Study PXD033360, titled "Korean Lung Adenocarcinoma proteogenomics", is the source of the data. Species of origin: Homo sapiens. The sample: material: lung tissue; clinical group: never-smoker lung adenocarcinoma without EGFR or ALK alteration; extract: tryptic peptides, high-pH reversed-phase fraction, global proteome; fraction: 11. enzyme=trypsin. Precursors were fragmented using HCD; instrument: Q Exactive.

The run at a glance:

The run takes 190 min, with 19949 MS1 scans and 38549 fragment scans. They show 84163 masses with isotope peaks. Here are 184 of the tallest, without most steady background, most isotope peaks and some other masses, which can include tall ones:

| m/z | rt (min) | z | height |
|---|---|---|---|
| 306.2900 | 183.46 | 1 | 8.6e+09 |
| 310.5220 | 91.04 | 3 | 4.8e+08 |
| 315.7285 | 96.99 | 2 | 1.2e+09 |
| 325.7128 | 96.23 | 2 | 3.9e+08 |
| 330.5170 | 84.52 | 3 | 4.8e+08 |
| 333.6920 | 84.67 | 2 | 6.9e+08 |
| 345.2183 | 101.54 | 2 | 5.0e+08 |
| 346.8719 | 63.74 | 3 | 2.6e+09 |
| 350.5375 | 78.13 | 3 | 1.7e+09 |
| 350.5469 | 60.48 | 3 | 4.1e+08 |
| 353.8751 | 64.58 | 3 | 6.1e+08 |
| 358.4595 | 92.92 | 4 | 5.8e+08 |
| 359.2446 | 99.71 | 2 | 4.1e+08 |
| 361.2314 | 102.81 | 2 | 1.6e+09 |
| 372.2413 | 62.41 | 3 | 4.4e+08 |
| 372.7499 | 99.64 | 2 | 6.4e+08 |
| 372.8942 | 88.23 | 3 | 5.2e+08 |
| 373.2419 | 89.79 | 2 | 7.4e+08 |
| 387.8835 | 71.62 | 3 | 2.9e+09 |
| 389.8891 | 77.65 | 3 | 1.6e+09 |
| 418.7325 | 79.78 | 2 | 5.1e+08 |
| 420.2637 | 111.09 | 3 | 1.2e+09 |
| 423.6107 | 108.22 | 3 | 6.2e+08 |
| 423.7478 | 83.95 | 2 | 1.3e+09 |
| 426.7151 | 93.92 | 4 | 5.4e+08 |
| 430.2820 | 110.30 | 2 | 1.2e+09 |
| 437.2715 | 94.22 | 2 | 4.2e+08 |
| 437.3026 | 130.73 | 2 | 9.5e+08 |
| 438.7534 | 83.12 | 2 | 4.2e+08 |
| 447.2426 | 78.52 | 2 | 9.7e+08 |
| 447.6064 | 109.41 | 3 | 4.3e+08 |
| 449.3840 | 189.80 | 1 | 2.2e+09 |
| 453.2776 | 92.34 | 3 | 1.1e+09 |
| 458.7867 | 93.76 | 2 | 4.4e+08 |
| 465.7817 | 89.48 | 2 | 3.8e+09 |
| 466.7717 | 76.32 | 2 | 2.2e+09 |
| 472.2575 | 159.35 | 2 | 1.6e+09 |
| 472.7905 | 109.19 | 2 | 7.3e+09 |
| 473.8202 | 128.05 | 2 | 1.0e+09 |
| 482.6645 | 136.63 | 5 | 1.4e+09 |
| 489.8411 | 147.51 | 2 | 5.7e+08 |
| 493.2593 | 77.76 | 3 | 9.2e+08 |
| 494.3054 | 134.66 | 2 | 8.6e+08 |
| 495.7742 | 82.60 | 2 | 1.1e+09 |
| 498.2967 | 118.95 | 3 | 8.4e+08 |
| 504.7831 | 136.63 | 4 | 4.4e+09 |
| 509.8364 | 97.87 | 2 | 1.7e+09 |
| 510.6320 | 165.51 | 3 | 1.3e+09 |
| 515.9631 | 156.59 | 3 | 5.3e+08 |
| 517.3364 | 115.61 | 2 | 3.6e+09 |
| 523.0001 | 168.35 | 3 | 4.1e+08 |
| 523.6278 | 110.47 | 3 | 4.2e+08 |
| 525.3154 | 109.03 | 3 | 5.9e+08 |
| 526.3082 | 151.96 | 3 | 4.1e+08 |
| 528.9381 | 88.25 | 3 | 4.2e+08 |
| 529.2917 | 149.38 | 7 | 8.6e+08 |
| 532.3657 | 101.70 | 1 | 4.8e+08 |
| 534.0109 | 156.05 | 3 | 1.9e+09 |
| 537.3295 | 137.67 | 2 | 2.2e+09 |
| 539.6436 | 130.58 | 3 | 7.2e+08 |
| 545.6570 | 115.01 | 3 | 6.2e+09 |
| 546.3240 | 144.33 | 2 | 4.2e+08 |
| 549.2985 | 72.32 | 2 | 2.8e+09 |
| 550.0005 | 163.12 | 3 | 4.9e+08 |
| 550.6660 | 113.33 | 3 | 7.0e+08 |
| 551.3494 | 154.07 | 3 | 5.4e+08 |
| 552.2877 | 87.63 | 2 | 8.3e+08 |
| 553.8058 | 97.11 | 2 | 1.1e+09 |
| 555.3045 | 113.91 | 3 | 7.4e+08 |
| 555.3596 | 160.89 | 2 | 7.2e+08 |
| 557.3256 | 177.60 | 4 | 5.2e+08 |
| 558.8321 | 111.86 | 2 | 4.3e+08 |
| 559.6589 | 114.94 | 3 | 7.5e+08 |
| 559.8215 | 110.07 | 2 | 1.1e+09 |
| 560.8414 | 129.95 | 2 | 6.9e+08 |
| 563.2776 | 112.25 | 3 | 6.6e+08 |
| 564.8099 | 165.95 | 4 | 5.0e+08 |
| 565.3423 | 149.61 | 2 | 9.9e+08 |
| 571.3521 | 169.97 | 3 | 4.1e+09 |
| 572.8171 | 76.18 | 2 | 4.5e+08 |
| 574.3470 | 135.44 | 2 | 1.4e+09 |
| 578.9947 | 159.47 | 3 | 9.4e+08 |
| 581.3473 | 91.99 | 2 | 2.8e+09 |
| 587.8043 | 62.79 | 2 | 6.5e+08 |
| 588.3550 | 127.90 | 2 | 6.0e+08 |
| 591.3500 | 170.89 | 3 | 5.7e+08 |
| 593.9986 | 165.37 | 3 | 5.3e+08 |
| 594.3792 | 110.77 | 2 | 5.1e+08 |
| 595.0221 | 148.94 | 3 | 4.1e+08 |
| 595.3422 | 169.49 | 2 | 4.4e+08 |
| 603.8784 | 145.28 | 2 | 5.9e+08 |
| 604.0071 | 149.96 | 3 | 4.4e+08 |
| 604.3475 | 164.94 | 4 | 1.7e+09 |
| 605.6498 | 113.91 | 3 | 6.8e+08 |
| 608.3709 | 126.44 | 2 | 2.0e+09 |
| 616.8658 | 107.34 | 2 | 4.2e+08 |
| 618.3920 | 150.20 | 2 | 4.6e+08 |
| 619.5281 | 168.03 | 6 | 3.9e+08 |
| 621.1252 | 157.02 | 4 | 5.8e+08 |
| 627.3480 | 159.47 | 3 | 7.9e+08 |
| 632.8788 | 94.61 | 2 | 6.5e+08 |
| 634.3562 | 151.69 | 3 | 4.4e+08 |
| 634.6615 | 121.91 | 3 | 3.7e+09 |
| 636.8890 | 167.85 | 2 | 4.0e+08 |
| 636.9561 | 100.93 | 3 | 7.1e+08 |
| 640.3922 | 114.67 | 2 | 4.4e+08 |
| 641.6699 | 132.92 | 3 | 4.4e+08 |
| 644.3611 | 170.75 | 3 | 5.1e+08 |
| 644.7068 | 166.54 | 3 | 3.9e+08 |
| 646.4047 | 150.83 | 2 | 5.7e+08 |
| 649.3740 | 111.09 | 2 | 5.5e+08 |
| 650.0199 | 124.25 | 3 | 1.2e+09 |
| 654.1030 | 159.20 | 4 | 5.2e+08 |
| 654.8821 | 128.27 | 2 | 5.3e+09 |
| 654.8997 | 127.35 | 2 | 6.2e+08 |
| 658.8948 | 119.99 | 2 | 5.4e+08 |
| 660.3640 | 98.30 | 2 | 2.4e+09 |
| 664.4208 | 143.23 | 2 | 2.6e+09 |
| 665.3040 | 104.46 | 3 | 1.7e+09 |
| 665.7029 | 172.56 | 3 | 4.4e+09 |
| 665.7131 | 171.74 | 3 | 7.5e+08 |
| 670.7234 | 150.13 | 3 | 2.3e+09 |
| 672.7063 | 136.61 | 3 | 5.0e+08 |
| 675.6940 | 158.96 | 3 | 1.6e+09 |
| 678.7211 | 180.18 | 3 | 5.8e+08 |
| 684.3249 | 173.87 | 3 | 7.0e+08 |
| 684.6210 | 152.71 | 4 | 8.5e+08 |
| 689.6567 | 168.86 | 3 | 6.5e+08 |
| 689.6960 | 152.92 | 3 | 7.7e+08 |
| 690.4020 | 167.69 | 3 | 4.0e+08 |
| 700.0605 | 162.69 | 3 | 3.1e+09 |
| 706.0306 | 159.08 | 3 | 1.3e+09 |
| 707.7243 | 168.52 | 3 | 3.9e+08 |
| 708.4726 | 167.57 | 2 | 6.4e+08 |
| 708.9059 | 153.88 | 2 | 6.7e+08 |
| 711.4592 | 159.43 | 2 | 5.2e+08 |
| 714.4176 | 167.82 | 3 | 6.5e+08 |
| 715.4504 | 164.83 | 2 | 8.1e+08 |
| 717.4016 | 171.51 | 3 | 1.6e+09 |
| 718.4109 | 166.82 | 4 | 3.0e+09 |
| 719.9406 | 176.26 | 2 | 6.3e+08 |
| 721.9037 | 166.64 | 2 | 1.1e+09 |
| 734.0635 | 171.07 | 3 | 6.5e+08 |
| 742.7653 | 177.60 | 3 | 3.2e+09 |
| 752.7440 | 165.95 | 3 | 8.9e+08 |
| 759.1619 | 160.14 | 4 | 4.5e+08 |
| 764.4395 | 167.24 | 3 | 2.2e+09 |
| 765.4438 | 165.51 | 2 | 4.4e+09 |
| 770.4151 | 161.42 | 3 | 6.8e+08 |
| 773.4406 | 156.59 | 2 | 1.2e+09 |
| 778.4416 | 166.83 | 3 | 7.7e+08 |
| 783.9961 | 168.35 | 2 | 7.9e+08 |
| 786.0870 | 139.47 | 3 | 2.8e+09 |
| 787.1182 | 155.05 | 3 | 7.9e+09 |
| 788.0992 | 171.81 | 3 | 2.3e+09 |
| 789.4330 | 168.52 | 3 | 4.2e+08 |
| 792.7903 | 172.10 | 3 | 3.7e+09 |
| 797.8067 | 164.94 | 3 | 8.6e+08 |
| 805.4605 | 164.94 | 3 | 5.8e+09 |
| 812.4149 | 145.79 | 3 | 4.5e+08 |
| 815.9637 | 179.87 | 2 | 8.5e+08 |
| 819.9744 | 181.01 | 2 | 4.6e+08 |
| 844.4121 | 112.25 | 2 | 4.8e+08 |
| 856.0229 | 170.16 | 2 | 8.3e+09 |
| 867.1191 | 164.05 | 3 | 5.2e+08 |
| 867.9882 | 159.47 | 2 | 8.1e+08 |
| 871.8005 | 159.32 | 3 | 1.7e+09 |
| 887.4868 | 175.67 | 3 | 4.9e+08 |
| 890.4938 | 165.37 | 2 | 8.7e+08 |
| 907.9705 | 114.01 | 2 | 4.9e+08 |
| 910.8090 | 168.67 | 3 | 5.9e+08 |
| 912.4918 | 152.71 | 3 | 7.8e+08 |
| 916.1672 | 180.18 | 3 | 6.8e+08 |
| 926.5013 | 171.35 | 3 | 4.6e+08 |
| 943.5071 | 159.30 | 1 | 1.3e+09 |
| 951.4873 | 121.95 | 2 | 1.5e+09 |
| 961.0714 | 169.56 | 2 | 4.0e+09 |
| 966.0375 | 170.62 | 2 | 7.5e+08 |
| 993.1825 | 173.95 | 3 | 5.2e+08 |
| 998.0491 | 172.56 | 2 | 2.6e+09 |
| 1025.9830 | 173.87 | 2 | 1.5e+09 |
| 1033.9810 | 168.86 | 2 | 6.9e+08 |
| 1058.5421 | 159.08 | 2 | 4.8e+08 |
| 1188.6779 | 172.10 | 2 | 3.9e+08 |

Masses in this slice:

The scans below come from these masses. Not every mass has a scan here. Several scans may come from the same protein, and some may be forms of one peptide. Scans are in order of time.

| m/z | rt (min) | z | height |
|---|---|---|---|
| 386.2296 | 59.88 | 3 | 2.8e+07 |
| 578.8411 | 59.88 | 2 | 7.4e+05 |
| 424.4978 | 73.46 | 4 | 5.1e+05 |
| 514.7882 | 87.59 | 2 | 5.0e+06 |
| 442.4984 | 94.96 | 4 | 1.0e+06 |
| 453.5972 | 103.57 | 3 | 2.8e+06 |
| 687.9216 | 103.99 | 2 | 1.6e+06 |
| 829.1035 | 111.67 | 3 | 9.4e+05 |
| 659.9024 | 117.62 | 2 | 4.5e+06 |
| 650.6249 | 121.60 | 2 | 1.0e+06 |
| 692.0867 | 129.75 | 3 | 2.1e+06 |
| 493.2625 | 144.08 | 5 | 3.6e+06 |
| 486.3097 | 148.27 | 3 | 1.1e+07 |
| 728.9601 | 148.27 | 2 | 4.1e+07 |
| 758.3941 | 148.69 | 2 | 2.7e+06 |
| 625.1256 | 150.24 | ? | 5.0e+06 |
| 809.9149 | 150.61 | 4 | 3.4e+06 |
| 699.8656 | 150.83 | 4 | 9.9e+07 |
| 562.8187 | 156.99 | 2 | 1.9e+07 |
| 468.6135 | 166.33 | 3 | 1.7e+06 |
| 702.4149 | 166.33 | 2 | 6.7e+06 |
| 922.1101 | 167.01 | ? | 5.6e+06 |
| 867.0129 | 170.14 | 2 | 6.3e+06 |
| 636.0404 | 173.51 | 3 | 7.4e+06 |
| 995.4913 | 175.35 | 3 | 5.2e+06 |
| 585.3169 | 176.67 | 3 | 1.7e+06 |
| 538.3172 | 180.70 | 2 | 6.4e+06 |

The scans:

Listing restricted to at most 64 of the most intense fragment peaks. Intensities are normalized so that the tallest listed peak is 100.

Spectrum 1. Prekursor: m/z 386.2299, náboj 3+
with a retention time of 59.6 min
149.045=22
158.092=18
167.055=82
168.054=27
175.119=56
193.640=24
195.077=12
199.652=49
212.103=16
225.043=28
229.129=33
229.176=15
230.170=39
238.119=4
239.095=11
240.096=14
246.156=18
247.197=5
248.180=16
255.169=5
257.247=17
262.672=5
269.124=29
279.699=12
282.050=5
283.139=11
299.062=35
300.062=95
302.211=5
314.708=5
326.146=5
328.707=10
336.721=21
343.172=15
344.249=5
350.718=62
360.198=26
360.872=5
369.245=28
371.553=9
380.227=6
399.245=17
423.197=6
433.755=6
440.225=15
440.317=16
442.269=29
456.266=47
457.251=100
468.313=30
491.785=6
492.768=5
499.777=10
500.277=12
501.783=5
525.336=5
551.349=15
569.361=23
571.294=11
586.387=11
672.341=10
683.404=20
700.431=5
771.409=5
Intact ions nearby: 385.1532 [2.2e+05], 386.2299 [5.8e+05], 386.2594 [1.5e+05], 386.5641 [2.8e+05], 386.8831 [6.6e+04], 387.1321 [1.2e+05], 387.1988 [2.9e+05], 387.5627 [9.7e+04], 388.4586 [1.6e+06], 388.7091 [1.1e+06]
Annotation:
457.251 y4
350.718 b4 2+
175.119 y1
456.266 b6 2+
230.170 intact tag
229.129 y4 2+
468.313 b2-NH3
360.198 y3
193.640 b1 2+
569.361 b3-NH3
683.404 b4-NH3
158.092 y1-NH3
246.156 y2
399.245 b5 2+
212.103 internal NP
343.172 y3-NH3
440.225 y4-NH3
571.294 y5
586.387 b3
283.139 internal PNA
672.341 y6
491.785 b7 2+
380.227 precursor-H2O 3+
700.431 b4
771.409 y7
326.146 internal NPN
First choice: (+229.16)-RVTNPNAR (high, 99%)

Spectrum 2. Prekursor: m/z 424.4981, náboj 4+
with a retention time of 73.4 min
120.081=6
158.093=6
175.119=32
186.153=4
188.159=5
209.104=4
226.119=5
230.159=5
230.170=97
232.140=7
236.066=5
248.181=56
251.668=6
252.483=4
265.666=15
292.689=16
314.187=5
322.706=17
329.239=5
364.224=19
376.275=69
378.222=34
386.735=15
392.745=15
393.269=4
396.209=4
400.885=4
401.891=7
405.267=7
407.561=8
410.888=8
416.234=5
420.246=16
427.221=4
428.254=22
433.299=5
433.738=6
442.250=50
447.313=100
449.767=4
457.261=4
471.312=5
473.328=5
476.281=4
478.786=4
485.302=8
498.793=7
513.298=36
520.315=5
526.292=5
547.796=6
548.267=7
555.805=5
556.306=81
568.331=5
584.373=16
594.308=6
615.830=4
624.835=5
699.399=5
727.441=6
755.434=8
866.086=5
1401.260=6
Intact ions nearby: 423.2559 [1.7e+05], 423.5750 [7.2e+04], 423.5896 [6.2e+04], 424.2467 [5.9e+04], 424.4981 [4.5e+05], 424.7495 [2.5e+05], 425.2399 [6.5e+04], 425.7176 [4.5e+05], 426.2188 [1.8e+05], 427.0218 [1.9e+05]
Annotation:
447.313 y2
230.170 intact tag
556.306 b8 2+
376.275 y1
442.250 b6 2+
513.298 b3-NH3
378.222 b5 2+
292.689 y3 2+
584.373 y3
420.246 precursor-NH3 4+
265.666 b3 2+
755.434 b5
498.793 b7 2+
433.738 b6-NH3 2+
547.796 b8-NH3 2+
727.441 a5
526.292 y7-NH3 2+
699.399 y4
624.835 b9 2+
226.119 internal PQ
615.830 b9-H2O 2+
209.104 internal HA
First choice: (+229.16)-RGSPQQIDHAK(+229.16) (high, 99%)

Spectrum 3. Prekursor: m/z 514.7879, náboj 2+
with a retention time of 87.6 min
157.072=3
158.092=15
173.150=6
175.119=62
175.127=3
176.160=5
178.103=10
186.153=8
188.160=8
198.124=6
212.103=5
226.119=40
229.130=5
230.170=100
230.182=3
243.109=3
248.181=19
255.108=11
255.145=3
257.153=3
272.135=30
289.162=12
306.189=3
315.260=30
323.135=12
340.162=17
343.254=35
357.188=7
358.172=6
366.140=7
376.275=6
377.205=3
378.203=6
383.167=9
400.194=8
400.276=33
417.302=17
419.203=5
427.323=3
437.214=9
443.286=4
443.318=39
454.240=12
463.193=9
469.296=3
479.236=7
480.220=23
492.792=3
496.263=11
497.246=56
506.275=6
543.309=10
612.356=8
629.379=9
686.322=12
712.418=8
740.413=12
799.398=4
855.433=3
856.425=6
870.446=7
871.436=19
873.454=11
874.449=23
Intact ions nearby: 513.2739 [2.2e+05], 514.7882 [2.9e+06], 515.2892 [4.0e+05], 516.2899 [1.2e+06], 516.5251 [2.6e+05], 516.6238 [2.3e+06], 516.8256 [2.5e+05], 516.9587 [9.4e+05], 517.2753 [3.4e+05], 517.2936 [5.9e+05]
Annotation:
230.170 intact tag
175.119 y1
497.246 y4-NH3
343.254 b1
400.276 b2
315.260 a1
272.135 y2-NH3
340.162 internal PQN
158.092 y1-NH3
289.162 y2
740.413 b5
686.322 y6
496.263 y4-H2O
712.418 a5
612.356 b4
400.194 y3-NH3
506.275 precursor-NH3 2+
First choice: (+229.16)-LGDPQNR (fairly high, 95%)

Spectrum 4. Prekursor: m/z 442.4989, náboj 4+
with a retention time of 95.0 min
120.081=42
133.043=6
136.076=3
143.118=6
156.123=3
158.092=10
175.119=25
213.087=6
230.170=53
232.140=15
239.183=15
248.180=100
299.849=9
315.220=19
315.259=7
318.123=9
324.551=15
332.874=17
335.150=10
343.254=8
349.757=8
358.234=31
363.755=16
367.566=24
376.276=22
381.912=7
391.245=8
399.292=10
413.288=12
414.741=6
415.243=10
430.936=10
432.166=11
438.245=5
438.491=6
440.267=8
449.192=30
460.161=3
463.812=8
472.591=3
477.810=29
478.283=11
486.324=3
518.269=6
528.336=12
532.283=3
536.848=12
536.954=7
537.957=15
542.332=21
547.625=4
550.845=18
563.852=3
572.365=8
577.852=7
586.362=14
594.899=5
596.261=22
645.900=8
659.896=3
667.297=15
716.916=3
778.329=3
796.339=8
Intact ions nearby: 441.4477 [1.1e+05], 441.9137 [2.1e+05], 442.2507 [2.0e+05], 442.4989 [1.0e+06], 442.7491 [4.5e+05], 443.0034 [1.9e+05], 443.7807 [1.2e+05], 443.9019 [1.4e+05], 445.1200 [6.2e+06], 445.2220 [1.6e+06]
Annotation:
230.170 intact tag
120.081 imm(F)
449.192 y3
477.810 b4-NH3 2+
175.119 y1
367.566 b5 3+
596.261 y4
542.332 b5-NH3 2+
550.845 b5 2+
363.755 b2-NH3 2+
324.551 b4 3+
667.297 y5
586.362 b6 2+
413.288 b3-NH3 2+
432.166 y3-NH3
478.283 b8 3+
158.092 y1-NH3
335.150 y2
318.123 y2-NH3
440.267 b7 3+
796.339 y6
391.245 b6 3+
577.852 b6-NH3 2+
133.043 imm(C(cam))
438.245 precursor-NH3 4+
716.916 b8 2+
659.896 b7 2+
486.324 b4 2+
778.329 y6-H2O
First choice: (+229.16)-RK(+229.16)VEEAFNC(+57.02)R (high, 99%)

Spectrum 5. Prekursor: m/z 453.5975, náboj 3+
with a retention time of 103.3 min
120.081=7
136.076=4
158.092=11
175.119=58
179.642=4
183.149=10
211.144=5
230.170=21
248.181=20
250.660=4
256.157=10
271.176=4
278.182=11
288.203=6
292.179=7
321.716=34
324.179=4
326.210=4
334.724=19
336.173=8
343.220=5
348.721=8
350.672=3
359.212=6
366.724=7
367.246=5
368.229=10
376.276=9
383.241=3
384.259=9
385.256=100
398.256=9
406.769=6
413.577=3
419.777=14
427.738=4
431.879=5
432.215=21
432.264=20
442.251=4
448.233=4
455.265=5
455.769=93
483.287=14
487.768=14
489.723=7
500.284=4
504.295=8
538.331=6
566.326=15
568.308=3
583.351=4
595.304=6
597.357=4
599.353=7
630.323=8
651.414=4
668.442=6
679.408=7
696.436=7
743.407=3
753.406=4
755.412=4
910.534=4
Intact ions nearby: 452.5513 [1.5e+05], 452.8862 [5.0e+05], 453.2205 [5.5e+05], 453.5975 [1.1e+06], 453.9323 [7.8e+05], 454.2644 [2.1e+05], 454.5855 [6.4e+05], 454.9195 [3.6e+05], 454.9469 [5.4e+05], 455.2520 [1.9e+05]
Annotation:
385.256 y3
175.119 y1
230.170 intact tag
432.264 precursor-CH4SO 3+
487.768 b7 2+
483.287 b3-NH3
158.092 y1-NH3
368.229 y3-NH3
630.323 b4-NH3
696.436 b5-CH4SO
599.353 y5
288.203 y2
367.246 y3-H2O
250.660 b3 2+
500.284 y4
910.534 b7-CH4SO
271.176 y2-NH3
583.351 b4-CH4SO
324.179 b4 2+
743.407 b5-NH3
First choice: (+229.16)-RGGM(+15.99)IVDPLR (high, 99%)

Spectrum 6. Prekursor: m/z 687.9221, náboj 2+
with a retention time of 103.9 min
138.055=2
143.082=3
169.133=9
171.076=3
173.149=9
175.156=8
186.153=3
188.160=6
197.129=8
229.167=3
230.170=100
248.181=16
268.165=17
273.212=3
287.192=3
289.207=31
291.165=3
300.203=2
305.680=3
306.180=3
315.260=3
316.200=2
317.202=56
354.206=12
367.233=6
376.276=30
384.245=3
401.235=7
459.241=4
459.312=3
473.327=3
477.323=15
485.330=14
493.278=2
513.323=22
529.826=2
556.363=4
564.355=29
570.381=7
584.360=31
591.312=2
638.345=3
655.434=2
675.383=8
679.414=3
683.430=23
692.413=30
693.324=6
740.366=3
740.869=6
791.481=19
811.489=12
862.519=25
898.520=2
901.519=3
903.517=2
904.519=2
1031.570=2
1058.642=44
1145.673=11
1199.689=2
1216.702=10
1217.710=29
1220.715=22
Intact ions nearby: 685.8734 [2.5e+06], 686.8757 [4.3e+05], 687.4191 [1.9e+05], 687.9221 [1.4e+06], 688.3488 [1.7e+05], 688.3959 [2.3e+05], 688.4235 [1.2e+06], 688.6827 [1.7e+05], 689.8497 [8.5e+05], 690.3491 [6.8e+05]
Annotation:
230.170 intact tag
317.202 b1
1058.642 y8
584.360 b4
289.207 a1
376.276 y1
692.413 y4
564.355 y3
862.519 y6
683.430 b5
513.323 b3
791.481 y5
268.165 internal PVA
477.323 y2
485.330 a3
811.489 b6
169.133 internal PV-CO
197.129 internal PV
675.383 y4-NH3
367.233 internal PVAV
556.363 a4
679.414 precursor-NH3 2+
459.312 y2-H2O
898.520 b7
529.826 y8 2+
655.434 a5
First choice: (+229.16)-SPVAVQSTK(+229.16) (high, 99%)

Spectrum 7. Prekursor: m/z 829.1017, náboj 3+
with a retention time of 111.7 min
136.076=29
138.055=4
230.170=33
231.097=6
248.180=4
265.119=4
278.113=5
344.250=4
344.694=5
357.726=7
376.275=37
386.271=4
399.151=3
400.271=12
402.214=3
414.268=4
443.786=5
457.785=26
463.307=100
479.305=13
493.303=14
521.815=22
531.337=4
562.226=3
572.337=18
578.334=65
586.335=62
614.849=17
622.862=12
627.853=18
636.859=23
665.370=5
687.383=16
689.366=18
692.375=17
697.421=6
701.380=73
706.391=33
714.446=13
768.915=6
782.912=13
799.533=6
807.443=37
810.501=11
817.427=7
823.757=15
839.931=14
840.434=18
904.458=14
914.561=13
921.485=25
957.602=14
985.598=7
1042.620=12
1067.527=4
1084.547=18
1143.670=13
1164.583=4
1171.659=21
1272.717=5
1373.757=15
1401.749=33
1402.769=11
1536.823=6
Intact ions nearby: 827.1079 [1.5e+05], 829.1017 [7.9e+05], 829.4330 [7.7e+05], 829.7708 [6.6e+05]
Annotation:
463.307 y2
701.380 b11 2+
578.334 y3
586.335 b9 2+
807.443 y5
376.275 y1
1401.749 b11
230.170 intact tag
706.391 y4
136.076 imm(Y)
457.785 b6 2+
921.485 y6
636.859 b10 2+
521.815 b8 2+
1171.659 b9
1084.547 y7
840.434 b13 2+ M+1
627.853 b10-H2O 2+
689.366 y4-NH3
692.375 b11-H2O 2+
1373.757 a11
904.458 y6-NH3
957.602 a7
493.303 b7 2+
839.931 b13 2+
782.912 b12 2+
714.446 b4
914.561 b6
1143.670 a9
1042.620 b8
810.501 b5-NH3
985.598 b7
357.726 b4 2+
231.097 internal ET
697.421 b4-NH3
1272.717 b10
278.113 internal YN
344.694 y4-H2O 2+
1067.527 y7-NH3
414.268 b5 2+
386.271 b1
First choice: (+229.16)-RLSQISAGETEYNTQDSK(+229.16) (high, 99%)

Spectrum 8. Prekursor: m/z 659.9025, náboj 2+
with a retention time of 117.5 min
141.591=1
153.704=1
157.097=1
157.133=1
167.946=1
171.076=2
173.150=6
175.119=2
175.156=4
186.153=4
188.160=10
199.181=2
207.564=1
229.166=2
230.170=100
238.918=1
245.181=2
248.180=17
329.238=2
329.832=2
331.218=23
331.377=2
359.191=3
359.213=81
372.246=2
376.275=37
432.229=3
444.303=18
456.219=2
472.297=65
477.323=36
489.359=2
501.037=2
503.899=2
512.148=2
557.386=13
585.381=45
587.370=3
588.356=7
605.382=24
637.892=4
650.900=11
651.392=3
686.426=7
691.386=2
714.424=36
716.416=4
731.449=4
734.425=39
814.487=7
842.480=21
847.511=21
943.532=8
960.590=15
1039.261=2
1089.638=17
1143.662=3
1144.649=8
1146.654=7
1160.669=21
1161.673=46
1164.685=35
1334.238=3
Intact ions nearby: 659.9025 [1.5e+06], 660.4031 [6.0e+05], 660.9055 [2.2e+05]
Annotation:
230.170 intact tag
359.213 b1
472.297 b2
585.381 b3
734.425 y4
376.275 y1
714.424 b4
477.323 y2
605.382 y3
331.218 a1
847.511 y5
842.480 b5
444.303 a2
960.590 y6
557.386 a3
650.900 precursor-H2O 2+
943.532 b6
588.356 y3-NH3
686.426 a4
814.487 a5
716.416 y4-H2O
587.370 y3-H2O
651.392 precursor-NH3 2+
First choice: (+229.16)-ELIEQTK(+229.16) (high, 99%)

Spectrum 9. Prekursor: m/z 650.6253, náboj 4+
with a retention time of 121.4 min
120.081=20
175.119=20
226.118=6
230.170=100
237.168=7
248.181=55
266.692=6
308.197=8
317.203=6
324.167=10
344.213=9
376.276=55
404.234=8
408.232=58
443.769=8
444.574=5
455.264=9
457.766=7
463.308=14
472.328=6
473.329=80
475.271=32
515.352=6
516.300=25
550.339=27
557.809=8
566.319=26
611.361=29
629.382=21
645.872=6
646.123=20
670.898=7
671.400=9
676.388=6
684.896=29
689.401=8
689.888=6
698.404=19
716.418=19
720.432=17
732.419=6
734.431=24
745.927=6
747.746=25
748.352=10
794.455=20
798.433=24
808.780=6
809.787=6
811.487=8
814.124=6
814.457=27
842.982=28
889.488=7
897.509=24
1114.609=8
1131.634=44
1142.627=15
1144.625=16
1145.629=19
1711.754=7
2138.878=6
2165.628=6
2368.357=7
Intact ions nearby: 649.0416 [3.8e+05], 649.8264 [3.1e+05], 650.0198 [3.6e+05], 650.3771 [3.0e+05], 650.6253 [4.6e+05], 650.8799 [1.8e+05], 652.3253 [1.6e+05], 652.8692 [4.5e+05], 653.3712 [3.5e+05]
Annotation:
230.170 intact tag
408.232 b6 2+
376.276 y1
1131.634 y8
475.271 b3
684.896 b11 2+
611.361 b10 2+
842.982 y13 2+
566.319 y8 2+
798.433 b6-NH3
734.431 b12 2+
794.455 y12 2+
120.081 imm(F)
646.123 precursor-NH3 4+
455.264 internal PPLF
308.197 internal PPL
404.234 b2
1114.609 y8-NH3
557.809 y8-NH3 2+
889.488 y6-NH3
457.766 b7 2+
317.203 b1
676.388 y16 3+
732.419 y18 3+
645.872 precursor-H2O 4+
226.118 internal PQ
745.927 y11 2+
266.692 y2 2+
515.352 y2-NH3
First choice: (+229.16)-SSAPSRVPPLFVPQGTSERK(+229.16) at M+1 (high, 99%)

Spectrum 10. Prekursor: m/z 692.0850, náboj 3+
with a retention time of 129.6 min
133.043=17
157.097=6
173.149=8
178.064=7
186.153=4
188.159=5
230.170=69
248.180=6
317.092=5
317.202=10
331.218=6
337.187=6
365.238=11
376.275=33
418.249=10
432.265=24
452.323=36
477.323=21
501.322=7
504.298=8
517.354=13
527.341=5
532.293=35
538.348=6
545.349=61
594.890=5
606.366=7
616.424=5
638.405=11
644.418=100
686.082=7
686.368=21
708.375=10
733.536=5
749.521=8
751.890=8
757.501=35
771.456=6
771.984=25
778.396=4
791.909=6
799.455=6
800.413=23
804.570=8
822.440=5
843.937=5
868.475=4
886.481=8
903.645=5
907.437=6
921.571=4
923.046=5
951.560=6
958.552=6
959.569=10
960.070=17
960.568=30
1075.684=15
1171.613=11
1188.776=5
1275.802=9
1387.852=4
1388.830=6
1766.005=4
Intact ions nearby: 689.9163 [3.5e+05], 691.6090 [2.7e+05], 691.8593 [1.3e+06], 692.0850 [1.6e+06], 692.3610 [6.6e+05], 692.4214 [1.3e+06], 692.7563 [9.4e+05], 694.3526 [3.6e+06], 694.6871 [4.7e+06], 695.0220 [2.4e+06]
Annotation:
230.170 intact tag
452.323 y4 2+
532.293 b3
376.275 y1
771.984 y11 2+
686.368 b5
1075.684 y6
1171.613 b10
638.405 y8 2+
418.249 b2
317.202 b1
1275.802 y8
804.570 y3
504.298 a3
886.481 b7
501.322 y5-NH3 2+
686.082 precursor-H2O 3+
771.456 a6
799.455 b6
538.348 y6 2+
733.536 y2
903.645 y4
1188.776 y7
594.890 y7 2+
868.475 b7-H2O
First choice: (+229.16)-STNPGISIGDVAK(+229.16)K(+229.16) (high, 99%)

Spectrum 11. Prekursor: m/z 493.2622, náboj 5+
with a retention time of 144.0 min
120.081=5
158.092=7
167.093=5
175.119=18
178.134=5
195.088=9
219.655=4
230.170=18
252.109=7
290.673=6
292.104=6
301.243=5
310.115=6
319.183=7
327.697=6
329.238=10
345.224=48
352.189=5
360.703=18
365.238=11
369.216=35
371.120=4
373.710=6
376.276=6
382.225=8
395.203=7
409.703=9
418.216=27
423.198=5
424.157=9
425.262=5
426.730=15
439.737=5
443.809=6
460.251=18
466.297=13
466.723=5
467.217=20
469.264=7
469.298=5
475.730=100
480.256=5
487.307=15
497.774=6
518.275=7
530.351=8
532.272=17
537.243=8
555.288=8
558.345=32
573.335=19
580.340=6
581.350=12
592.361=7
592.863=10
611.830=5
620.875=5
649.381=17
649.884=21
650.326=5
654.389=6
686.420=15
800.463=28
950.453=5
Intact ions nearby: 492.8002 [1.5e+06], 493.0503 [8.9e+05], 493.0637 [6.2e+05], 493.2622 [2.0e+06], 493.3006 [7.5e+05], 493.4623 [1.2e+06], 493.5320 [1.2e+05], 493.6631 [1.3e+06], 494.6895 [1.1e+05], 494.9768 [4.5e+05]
Annotation:
345.224 y3
800.463 y7
573.335 y5
175.119 y1
230.170 intact tag
460.251 y4
686.420 y6
466.297 b2
329.238 b1
424.157 internal DGHN
555.288 y10 2+
469.264 y8 2+
158.092 y1-NH3
319.183 b4 2+
310.115 internal DGH
497.774 y9 2+
580.340 b3
290.673 b3 2+
423.198 internal LDGH
950.453 b7-CH4SO
301.243 a1
611.830 y11 2+
First choice: (+229.16)-VHNGM(+15.99)DDLILDGHNILDGLR (fairly high, 90%)

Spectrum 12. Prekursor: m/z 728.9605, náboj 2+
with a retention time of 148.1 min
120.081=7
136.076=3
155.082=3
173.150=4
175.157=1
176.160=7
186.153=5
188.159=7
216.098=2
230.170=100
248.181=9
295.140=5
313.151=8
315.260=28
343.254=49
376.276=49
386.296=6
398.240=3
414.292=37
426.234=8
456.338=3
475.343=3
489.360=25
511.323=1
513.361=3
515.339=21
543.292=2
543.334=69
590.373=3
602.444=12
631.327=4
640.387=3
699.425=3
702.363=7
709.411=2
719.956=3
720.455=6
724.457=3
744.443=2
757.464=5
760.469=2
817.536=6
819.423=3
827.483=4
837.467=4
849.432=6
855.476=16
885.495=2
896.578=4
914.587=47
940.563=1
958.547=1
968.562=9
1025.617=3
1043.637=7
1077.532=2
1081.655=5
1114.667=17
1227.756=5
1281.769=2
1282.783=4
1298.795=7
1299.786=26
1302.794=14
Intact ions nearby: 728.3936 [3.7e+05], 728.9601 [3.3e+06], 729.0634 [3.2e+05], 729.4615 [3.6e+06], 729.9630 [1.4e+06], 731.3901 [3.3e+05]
Annotation:
230.170 intact tag
543.334 b3
376.276 y1
343.254 b1
914.587 y6
414.292 b2
315.260 a1
489.360 y2
515.339 a3
1114.667 y8
855.476 b6
602.444 y3
968.562 b7
313.151 internal PSQ
426.234 internal PSQL
1043.637 y7
817.536 y5
720.455 precursor-H2O 2+ M+1
386.296 a2
295.140 internal PSQ-H2O
1081.655 b8
827.483 a6
837.467 b6-H2O
896.578 y6-H2O
640.387 b4
719.956 precursor-H2O 2+
1025.617 y7-H2O
216.098 internal SQ
709.411 b5-H2O
940.563 a7
First choice: (+229.16)-LAEPSQLLK(+229.16) (high, 99%)

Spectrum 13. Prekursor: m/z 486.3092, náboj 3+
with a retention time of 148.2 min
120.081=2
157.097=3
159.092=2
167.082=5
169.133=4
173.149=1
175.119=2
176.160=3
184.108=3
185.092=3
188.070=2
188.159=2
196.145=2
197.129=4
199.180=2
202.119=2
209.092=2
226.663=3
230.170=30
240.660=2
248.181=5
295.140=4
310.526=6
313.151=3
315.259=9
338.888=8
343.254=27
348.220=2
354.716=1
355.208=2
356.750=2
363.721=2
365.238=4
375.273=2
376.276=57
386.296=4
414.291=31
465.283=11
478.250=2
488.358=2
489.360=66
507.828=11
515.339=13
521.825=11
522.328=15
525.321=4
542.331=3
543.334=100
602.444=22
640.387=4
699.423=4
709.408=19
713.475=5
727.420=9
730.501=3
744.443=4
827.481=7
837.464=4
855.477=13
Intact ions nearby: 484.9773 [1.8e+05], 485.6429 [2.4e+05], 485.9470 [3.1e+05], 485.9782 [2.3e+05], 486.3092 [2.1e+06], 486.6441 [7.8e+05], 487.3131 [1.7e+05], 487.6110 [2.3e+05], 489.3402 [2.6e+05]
The same neutral mass as scan 12, in a different charge state and at about the same time. Shared peaks include scan 12's b1, b2, b3, b4, b6, y1, y2 and y3.
Annotation:
543.334 b3
489.360 y2
376.276 y1
414.291 b2
230.170 intact tag
343.254 b1
602.444 y3
709.408 b5-H2O
515.339 a3
855.477 b6
727.420 b5
315.259 a1
827.481 a6
167.082 internal PS-H2O
713.475 y4-NH3
640.387 b4
699.423 a5
525.321 b3-H2O
386.296 a2
837.464 b6-H2O
295.140 internal PSQ-H2O
313.151 internal PSQ
730.501 y4
185.092 internal PS
157.097 internal PS-CO
First choice: (+229.16)-LAEPSQLLK(+229.16) (high, 99%)

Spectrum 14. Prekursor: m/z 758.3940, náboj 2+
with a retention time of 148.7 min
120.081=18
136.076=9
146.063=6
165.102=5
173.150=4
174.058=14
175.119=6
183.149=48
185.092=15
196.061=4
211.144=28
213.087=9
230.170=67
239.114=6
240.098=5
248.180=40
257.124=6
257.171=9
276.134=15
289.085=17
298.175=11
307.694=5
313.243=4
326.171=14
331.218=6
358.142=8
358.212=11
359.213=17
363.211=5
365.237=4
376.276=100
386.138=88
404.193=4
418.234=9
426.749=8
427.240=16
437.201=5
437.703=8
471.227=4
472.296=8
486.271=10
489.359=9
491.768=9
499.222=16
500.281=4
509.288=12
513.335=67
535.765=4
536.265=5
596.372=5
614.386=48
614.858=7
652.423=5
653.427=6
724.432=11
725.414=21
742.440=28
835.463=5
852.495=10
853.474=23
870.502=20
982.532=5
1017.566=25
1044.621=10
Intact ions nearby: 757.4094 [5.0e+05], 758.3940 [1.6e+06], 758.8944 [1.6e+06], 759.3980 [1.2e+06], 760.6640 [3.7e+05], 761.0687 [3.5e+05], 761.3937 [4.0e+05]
Annotation:
376.276 y1
386.138 b3
230.170 intact tag
513.335 y2
183.149 internal PL-CO
614.386 y3
211.144 internal PL
742.440 y4
1017.566 y6
853.474 y5-NH3
725.414 y4-NH3
870.502 y5
120.081 imm(F)
289.085 b2
499.222 b4
427.240 y5-NH3 2+
185.092 internal DP-CO
276.134 internal FQ
174.058 b1
326.171 internal DPL
509.288 y6 2+
358.212 internal PLF
724.432 y4-H2O
852.495 y5-H2O
486.271 internal PLFQ
213.087 internal DP
426.749 y5-H2O 2+
358.142 a3
239.114 internal TH
257.124 internal QQ
146.063 a1
596.372 y3-H2O
404.193 internal FQQ
500.281 y6-H2O 2+
471.227 a4
First choice: (+42.01)-MDPLFQQTHK(+229.16) (high, 99%)

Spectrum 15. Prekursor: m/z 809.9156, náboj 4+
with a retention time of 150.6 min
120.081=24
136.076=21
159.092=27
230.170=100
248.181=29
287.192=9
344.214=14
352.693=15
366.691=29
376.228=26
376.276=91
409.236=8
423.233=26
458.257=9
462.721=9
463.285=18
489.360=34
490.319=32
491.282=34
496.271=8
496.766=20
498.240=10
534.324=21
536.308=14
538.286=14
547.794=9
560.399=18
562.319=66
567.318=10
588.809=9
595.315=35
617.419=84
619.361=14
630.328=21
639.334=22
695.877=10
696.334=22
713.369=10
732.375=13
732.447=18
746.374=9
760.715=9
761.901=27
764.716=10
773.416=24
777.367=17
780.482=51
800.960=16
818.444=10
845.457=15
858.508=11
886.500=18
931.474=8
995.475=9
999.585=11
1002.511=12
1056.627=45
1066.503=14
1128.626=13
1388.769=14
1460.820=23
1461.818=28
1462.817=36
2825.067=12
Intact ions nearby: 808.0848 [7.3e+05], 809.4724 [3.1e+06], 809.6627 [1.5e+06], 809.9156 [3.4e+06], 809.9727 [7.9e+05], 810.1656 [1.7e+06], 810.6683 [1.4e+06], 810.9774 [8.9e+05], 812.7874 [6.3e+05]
Annotation:
230.170 intact tag
376.276 y1
617.419 y4
780.482 y5
595.315 b3
489.360 y2
366.691 b4 2+
159.092 imm(W)
761.901 b11 2+
423.233 b5 2+
120.081 imm(F)
639.334 b9-H2O 2+
136.076 imm(Y)
496.766 b6 2+
560.399 y3
845.457 b5
538.286 b7-H2O 2+
344.214 b1
732.375 b4
567.318 a3
695.877 b10-H2O 2+
818.444 b12 2+
588.809 b8-H2O 2+
458.257 b2
First choice: (+229.16)-NNHHLFTTTINLNSM(+15.99)NDGWYGALK(+229.16) at M+1 (fairly high, 85%); else (+229.16)-NNHHLFTTTINLNSMNDGW(+15.99)YGALK(+229.16) at M+1 (very low, 10%)
Too few site-determining ions to place the modification firmly.

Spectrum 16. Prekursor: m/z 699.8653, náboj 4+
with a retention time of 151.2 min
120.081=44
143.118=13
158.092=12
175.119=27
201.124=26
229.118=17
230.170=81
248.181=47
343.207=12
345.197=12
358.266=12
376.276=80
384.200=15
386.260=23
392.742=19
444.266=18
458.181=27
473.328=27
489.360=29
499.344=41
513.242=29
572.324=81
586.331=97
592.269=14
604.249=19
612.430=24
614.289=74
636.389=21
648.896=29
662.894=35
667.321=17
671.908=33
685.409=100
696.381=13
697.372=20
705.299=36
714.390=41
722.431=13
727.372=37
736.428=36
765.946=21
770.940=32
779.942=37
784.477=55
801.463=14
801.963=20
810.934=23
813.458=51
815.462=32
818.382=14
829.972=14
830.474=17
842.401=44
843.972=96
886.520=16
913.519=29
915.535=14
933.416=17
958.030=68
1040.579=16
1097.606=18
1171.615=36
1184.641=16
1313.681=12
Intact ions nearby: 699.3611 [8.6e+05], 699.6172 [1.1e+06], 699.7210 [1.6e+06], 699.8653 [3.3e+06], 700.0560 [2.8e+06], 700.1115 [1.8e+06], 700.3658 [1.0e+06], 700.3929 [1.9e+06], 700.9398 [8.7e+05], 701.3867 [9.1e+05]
Annotation:
843.972 b15 2+
230.170 intact tag
958.030 b17 2+
120.081 imm(F)
499.344 b3
779.942 b13 2+
736.428 b12 2+
705.299 y6-CH4SO
662.894 b11 2+
770.940 b13-H2O 2+
815.462 b14 2+
175.119 y1
612.430 b4
386.260 b2
604.249 y5-CH4SO
933.416 y8-CH4SO
818.382 y7-CH4SO
915.535 b7
158.092 y1-NH3
358.266 a2
First choice: (+229.16)-GVILTSDRPGVFSAGLDLTEM(+15.99)C(+57.02)GR (fairly high, 90%)

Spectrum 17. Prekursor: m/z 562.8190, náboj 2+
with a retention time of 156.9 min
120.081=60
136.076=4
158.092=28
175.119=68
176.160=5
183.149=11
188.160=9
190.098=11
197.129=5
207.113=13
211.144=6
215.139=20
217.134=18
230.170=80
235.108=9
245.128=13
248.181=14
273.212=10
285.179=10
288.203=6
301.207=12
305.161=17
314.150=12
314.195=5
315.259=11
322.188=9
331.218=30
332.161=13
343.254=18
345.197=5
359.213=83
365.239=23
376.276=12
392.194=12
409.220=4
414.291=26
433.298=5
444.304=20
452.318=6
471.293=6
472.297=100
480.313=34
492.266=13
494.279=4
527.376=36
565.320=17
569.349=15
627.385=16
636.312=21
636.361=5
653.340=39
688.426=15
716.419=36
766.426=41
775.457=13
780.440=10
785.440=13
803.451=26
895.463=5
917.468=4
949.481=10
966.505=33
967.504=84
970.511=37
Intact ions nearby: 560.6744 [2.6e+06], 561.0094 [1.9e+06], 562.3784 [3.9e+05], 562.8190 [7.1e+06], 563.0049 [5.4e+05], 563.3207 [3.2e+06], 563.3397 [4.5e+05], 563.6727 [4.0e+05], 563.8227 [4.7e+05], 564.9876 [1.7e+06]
Annotation:
472.297 b2
359.213 b1
230.170 intact tag
175.119 y1
120.081 imm(F)
766.426 y6
653.340 y5
716.419 b4
331.218 a1
158.092 y1-NH3
803.451 b5
636.312 y5-NH3
444.304 a2
217.134 internal PF-CO
305.161 y2-NH3
688.426 a4
569.349 b3
332.161 internal PFS
775.457 a5
207.113 internal FS-CO
245.128 internal PF
785.440 b5-H2O
314.150 internal PFS-H2O
392.194 y3-NH3
183.149 internal LP-CO
322.188 y2
235.108 internal FS
211.144 internal LP
409.220 y3
First choice: (+229.16)-ELPFSFR (high, 99%)

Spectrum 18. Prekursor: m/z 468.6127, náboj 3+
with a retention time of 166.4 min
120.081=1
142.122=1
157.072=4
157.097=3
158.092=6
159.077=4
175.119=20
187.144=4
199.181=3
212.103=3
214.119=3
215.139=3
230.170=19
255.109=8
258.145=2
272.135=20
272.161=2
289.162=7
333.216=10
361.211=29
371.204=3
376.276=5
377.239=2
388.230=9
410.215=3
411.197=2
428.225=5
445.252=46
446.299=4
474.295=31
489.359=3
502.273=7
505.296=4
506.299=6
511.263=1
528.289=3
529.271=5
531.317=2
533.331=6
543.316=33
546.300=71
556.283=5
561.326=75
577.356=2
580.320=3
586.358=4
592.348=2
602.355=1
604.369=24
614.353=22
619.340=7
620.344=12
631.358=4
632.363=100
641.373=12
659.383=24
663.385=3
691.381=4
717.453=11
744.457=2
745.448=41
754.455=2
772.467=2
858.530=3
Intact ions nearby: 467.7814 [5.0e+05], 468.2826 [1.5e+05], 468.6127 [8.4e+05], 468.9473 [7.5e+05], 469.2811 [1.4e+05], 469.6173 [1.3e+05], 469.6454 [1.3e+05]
Annotation:
632.363 b4
561.326 b3
546.300 y5
445.252 y4
745.448 b5
543.316 b3-H2O
474.295 b2
361.211 b1
659.383 y6
604.369 a4
614.353 b4-H2O
272.135 y2-NH3
175.119 y1
230.170 intact tag
641.373 y6-H2O
717.453 a5
333.216 a1
388.230 y3
289.162 y2
533.331 a3
158.092 y1-NH3
529.271 y5-NH3
428.225 y4-NH3
446.299 a2
159.077 internal SA
187.144 internal LT-CO
528.289 y5-H2O
215.139 internal LT
858.530 b6
214.119 internal VN
371.204 y3-NH3
157.097 internal GV
272.161 internal LSA
258.145 internal TGV
772.467 y7
754.455 y7-H2O
First choice: (+229.16)-MLSALLTGVNR (high, 99%)

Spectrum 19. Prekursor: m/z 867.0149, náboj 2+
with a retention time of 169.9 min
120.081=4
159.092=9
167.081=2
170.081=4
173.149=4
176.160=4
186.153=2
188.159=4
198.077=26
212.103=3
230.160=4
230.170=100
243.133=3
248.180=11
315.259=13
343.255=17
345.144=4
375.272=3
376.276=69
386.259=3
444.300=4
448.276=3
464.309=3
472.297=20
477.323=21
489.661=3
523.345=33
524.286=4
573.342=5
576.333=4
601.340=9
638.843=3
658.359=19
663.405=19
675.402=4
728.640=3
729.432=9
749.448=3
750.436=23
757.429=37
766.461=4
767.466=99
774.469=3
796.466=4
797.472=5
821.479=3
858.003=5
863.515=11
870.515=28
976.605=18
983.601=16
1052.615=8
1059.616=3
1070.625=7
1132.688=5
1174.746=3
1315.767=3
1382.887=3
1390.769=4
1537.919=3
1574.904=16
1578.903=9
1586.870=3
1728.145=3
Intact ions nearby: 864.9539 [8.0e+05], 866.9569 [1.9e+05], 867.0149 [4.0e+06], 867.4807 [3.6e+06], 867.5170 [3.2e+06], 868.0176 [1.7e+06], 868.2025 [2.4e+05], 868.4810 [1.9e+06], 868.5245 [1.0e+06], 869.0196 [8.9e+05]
Annotation:
230.170 intact tag
376.276 y1
757.429 b5
870.515 b6
750.436 y4
477.323 y2
472.297 b2
658.359 b4
663.405 y3
976.605 y6
343.255 b1
983.601 b7
315.259 a1
863.515 y5
729.432 a5
601.340 b3
159.092 imm(W)
1052.615 b8-H2O
1070.625 b8
858.003 precursor-H2O 2+
573.342 a3
1132.688 y8
444.300 a2
1390.769 y10
First choice: (+229.16)-LEEGVLLSWTK(+229.16) (high, 99%)

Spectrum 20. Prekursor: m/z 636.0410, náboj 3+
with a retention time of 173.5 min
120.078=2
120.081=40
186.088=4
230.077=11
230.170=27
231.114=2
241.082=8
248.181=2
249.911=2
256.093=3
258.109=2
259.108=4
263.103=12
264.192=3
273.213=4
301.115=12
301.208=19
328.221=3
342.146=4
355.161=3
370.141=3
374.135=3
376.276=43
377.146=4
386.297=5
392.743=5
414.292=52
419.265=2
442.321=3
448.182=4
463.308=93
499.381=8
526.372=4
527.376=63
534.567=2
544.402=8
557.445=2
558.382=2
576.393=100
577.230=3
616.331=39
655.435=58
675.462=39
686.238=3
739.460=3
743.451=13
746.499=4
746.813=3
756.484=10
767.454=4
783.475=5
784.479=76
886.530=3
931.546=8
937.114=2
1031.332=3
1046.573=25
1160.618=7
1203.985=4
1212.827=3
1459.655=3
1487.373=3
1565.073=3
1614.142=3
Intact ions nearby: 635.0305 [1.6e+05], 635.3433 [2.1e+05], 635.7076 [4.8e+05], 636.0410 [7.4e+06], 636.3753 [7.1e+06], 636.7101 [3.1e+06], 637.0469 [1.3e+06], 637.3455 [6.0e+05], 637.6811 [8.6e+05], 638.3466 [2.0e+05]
Annotation:
576.393 y3
463.308 y2
784.479 b5
527.376 b3
655.435 b4
414.292 b2
376.276 y1
120.081 imm(F)
675.462 y4
230.170 intact tag
1046.573 b7
301.208 b1
263.103 internal FD
301.115 internal DNA
230.077 internal DN
756.484 a5
499.381 a3
931.546 b6
1160.618 b8
386.297 a2
273.213 a1
767.454 b5-NH3
377.146 internal FDN
746.499 y5
186.088 internal NA
448.182 internal FDNA
558.382 y3-H2O
258.109 internal QE
First choice: (+229.16)-ALLQEFDNAVLSK(+229.16) (high, 99%)

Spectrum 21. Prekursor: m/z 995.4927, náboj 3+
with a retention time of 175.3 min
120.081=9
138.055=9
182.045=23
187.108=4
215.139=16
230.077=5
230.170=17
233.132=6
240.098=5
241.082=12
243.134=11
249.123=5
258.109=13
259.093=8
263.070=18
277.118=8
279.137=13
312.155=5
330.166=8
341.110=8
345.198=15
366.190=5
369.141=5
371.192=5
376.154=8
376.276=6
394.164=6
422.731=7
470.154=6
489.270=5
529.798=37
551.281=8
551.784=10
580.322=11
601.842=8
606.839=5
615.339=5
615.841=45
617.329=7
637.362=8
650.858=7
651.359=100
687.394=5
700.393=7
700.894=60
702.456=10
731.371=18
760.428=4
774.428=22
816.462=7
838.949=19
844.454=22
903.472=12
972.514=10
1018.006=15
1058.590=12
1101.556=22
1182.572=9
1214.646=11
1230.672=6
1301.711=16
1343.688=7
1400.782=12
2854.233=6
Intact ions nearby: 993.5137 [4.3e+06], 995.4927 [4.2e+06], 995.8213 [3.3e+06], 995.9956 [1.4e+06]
Annotation: -
First choice: none found
Seems to contain ions of: (+229.16)-DK(+229.16)PSGDTAAVFEEGGDVDDLLDM(+15.99)I (3+), giving y2 279.137, y3 394.164, b2 702.456, b6 1058.590, b8 1230.672, b9 1301.711, b10 1400.782

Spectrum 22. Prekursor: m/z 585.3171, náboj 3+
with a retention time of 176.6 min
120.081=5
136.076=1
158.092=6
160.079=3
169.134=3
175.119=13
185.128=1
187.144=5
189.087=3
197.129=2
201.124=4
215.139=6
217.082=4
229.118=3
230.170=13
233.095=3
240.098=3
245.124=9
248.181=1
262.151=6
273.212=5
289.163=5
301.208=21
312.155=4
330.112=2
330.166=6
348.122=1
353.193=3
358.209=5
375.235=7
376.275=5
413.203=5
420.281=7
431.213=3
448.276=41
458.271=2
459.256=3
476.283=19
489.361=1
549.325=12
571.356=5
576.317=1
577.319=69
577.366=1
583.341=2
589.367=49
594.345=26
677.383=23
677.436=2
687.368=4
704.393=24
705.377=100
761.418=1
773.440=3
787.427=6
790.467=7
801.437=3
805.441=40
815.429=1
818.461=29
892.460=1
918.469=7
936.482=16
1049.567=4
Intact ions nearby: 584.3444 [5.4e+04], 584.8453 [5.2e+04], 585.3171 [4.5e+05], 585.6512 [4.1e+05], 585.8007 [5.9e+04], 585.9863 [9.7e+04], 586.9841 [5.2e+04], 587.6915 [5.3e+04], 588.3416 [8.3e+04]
Annotation:
705.377 b4
577.319 b3
589.367 y5
448.276 b2
805.441 y7
818.461 b5
704.393 y6
677.383 a4
301.208 b1
476.283 y4
936.482 y8
230.170 intact tag
175.119 y1
549.325 a3
245.124 y2-NH3
918.469 y8-H2O
790.467 a5
420.281 a2
375.235 y3
787.427 y7-H2O
262.151 y2
215.139 internal LT
330.166 internal TDL
158.092 y1-NH3
273.212 a1
358.209 y3-NH3
571.356 y5-H2O
187.144 internal LT-CO
120.081 imm(F)
201.124 internal LS
1049.567 y9
687.368 b4-H2O
312.155 internal TDL-H2O
217.082 internal TD
801.437 b5-NH3
459.256 y4-NH3
233.095 internal MT
431.213 internal TDLT
189.087 internal TD-CO
229.118 internal DL
330.112 internal MTD-H2O
458.271 y4-H2O
197.129 internal LT-H2O
348.122 internal MTD
First choice: (+229.16)-AFEQLMTDLTLSR (high, 99%)

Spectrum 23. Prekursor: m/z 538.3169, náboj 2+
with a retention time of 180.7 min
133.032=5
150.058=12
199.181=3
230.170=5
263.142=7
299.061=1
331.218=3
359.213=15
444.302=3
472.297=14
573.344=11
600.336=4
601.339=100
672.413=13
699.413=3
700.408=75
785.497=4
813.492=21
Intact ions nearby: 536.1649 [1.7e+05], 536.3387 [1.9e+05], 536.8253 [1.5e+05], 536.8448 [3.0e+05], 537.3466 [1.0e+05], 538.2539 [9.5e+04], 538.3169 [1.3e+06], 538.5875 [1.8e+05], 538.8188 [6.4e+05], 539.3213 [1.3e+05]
Annotation:
601.339 b3
700.408 b4
813.492 b5
359.213 b1
472.297 b2
672.413 a4
150.058 y1
573.344 a3
263.142 y2
230.170 intact tag
785.497 a5
331.218 a1
444.302 a2
699.413 y6-H2O
First choice: (+229.16)-ELEVLLM (high, 99%)

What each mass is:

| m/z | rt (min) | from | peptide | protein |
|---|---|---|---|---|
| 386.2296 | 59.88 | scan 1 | (+229.16)-RVTNPNAR | RPL32 |
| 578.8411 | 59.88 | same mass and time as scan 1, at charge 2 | (+229.16)-RVTNPNAR | RPL32 |
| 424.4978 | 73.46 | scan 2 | (+229.16)-RGSPQQIDHAK(+229.16) | KHSRP |
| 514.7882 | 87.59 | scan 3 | (+229.16)-LGDPQNR | CEBPZ |
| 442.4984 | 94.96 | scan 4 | (+229.16)-RK(+229.16)VEEAFNC(+57.02)R | THOP1 |
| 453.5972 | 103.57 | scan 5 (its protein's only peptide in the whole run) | (+229.16)-RGGM(+15.99)IVDPLR | PSMF1 (rests on one peptide) |
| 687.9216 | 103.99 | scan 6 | (+229.16)-SPVAVQSTK(+229.16) | ECH1 |
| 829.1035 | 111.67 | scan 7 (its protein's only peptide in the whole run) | (+229.16)-RLSQISAGETEYNTQDSK(+229.16) | NBEAL1 (rests on one peptide) |
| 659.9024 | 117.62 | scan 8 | (+229.16)-ELIEQTK(+229.16) | THOP1 |
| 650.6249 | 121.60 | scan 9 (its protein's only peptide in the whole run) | (+229.16)-SSAPSRVPPLFVPQGTSERK(+229.16) at M+1 | PARP12 (rests on one peptide) |
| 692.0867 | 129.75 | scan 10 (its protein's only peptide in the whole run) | (+229.16)-STNPGISIGDVAK(+229.16)K(+229.16) | HMGB3 (rests on one peptide) |
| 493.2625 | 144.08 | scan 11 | (+229.16)-VHNGM(+15.99)DDLILDGHNILDGLR | GOSR2 |
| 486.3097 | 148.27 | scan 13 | (+229.16)-LAEPSQLLK(+229.16) | JUP |
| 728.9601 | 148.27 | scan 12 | (+229.16)-LAEPSQLLK(+229.16) | JUP |
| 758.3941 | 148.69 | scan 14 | (+42.01)-MDPLFQQTHK(+229.16) | GOSR2 |
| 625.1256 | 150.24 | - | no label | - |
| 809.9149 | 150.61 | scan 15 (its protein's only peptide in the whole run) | (+229.16)-NNHHLFTTTINLNSM(+15.99)NDGWYGALK(+229.16) at M+1 (site uncertain) | TJP1 (rests on one peptide) |
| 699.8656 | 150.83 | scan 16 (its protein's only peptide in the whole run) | (+229.16)-GVILTSDRPGVFSAGLDLTEM(+15.99)C(+57.02)GR | ECI1 (rests on one peptide) |
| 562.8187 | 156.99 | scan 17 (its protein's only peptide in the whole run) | (+229.16)-ELPFSFR | GSDMB (rests on one peptide) |
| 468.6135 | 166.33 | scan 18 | (+229.16)-MLSALLTGVNR | CEBPZ |
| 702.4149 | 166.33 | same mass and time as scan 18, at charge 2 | (+229.16)-MLSALLTGVNR | CEBPZ |
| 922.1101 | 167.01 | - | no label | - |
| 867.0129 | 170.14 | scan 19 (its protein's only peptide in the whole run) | (+229.16)-LEEGVLLSWTK(+229.16) | HKDC1 (rests on one peptide) |
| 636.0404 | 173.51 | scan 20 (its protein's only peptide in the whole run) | (+229.16)-ALLQEFDNAVLSK(+229.16) | KIF23 (rests on one peptide) |
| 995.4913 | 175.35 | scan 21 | no label | - |
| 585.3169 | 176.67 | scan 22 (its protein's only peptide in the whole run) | (+229.16)-AFEQLMTDLTLSR | CRTC3 (rests on one peptide) |
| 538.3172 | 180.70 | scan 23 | (+229.16)-ELEVLLM | RPL32 |

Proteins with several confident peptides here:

- Scans 1 and 23: 2 peptides of Large ribosomal subunit protein eL32 (RPL32, P62910). These scans cover residues 84-90 and 121-128 of its 135 residues.
- Scans 3 and 18: 2 peptides of CCAAT/enhancer-binding protein zeta (CEBPZ, Q03701). These scans cover residues 391-397 and 482-492 of its 1054 residues.
- Scans 4 and 8: 2 peptides of Thimet oligopeptidase (THOP1, P52888). These scans cover residues 39-45 and 238-247 of its 689 residues.
- Scans 11 and 14: 2 peptides of Golgi SNAP receptor complex member 2 (GOSR2, O14653). These scans cover residues 1-10 and 133-152 of its 212 residues.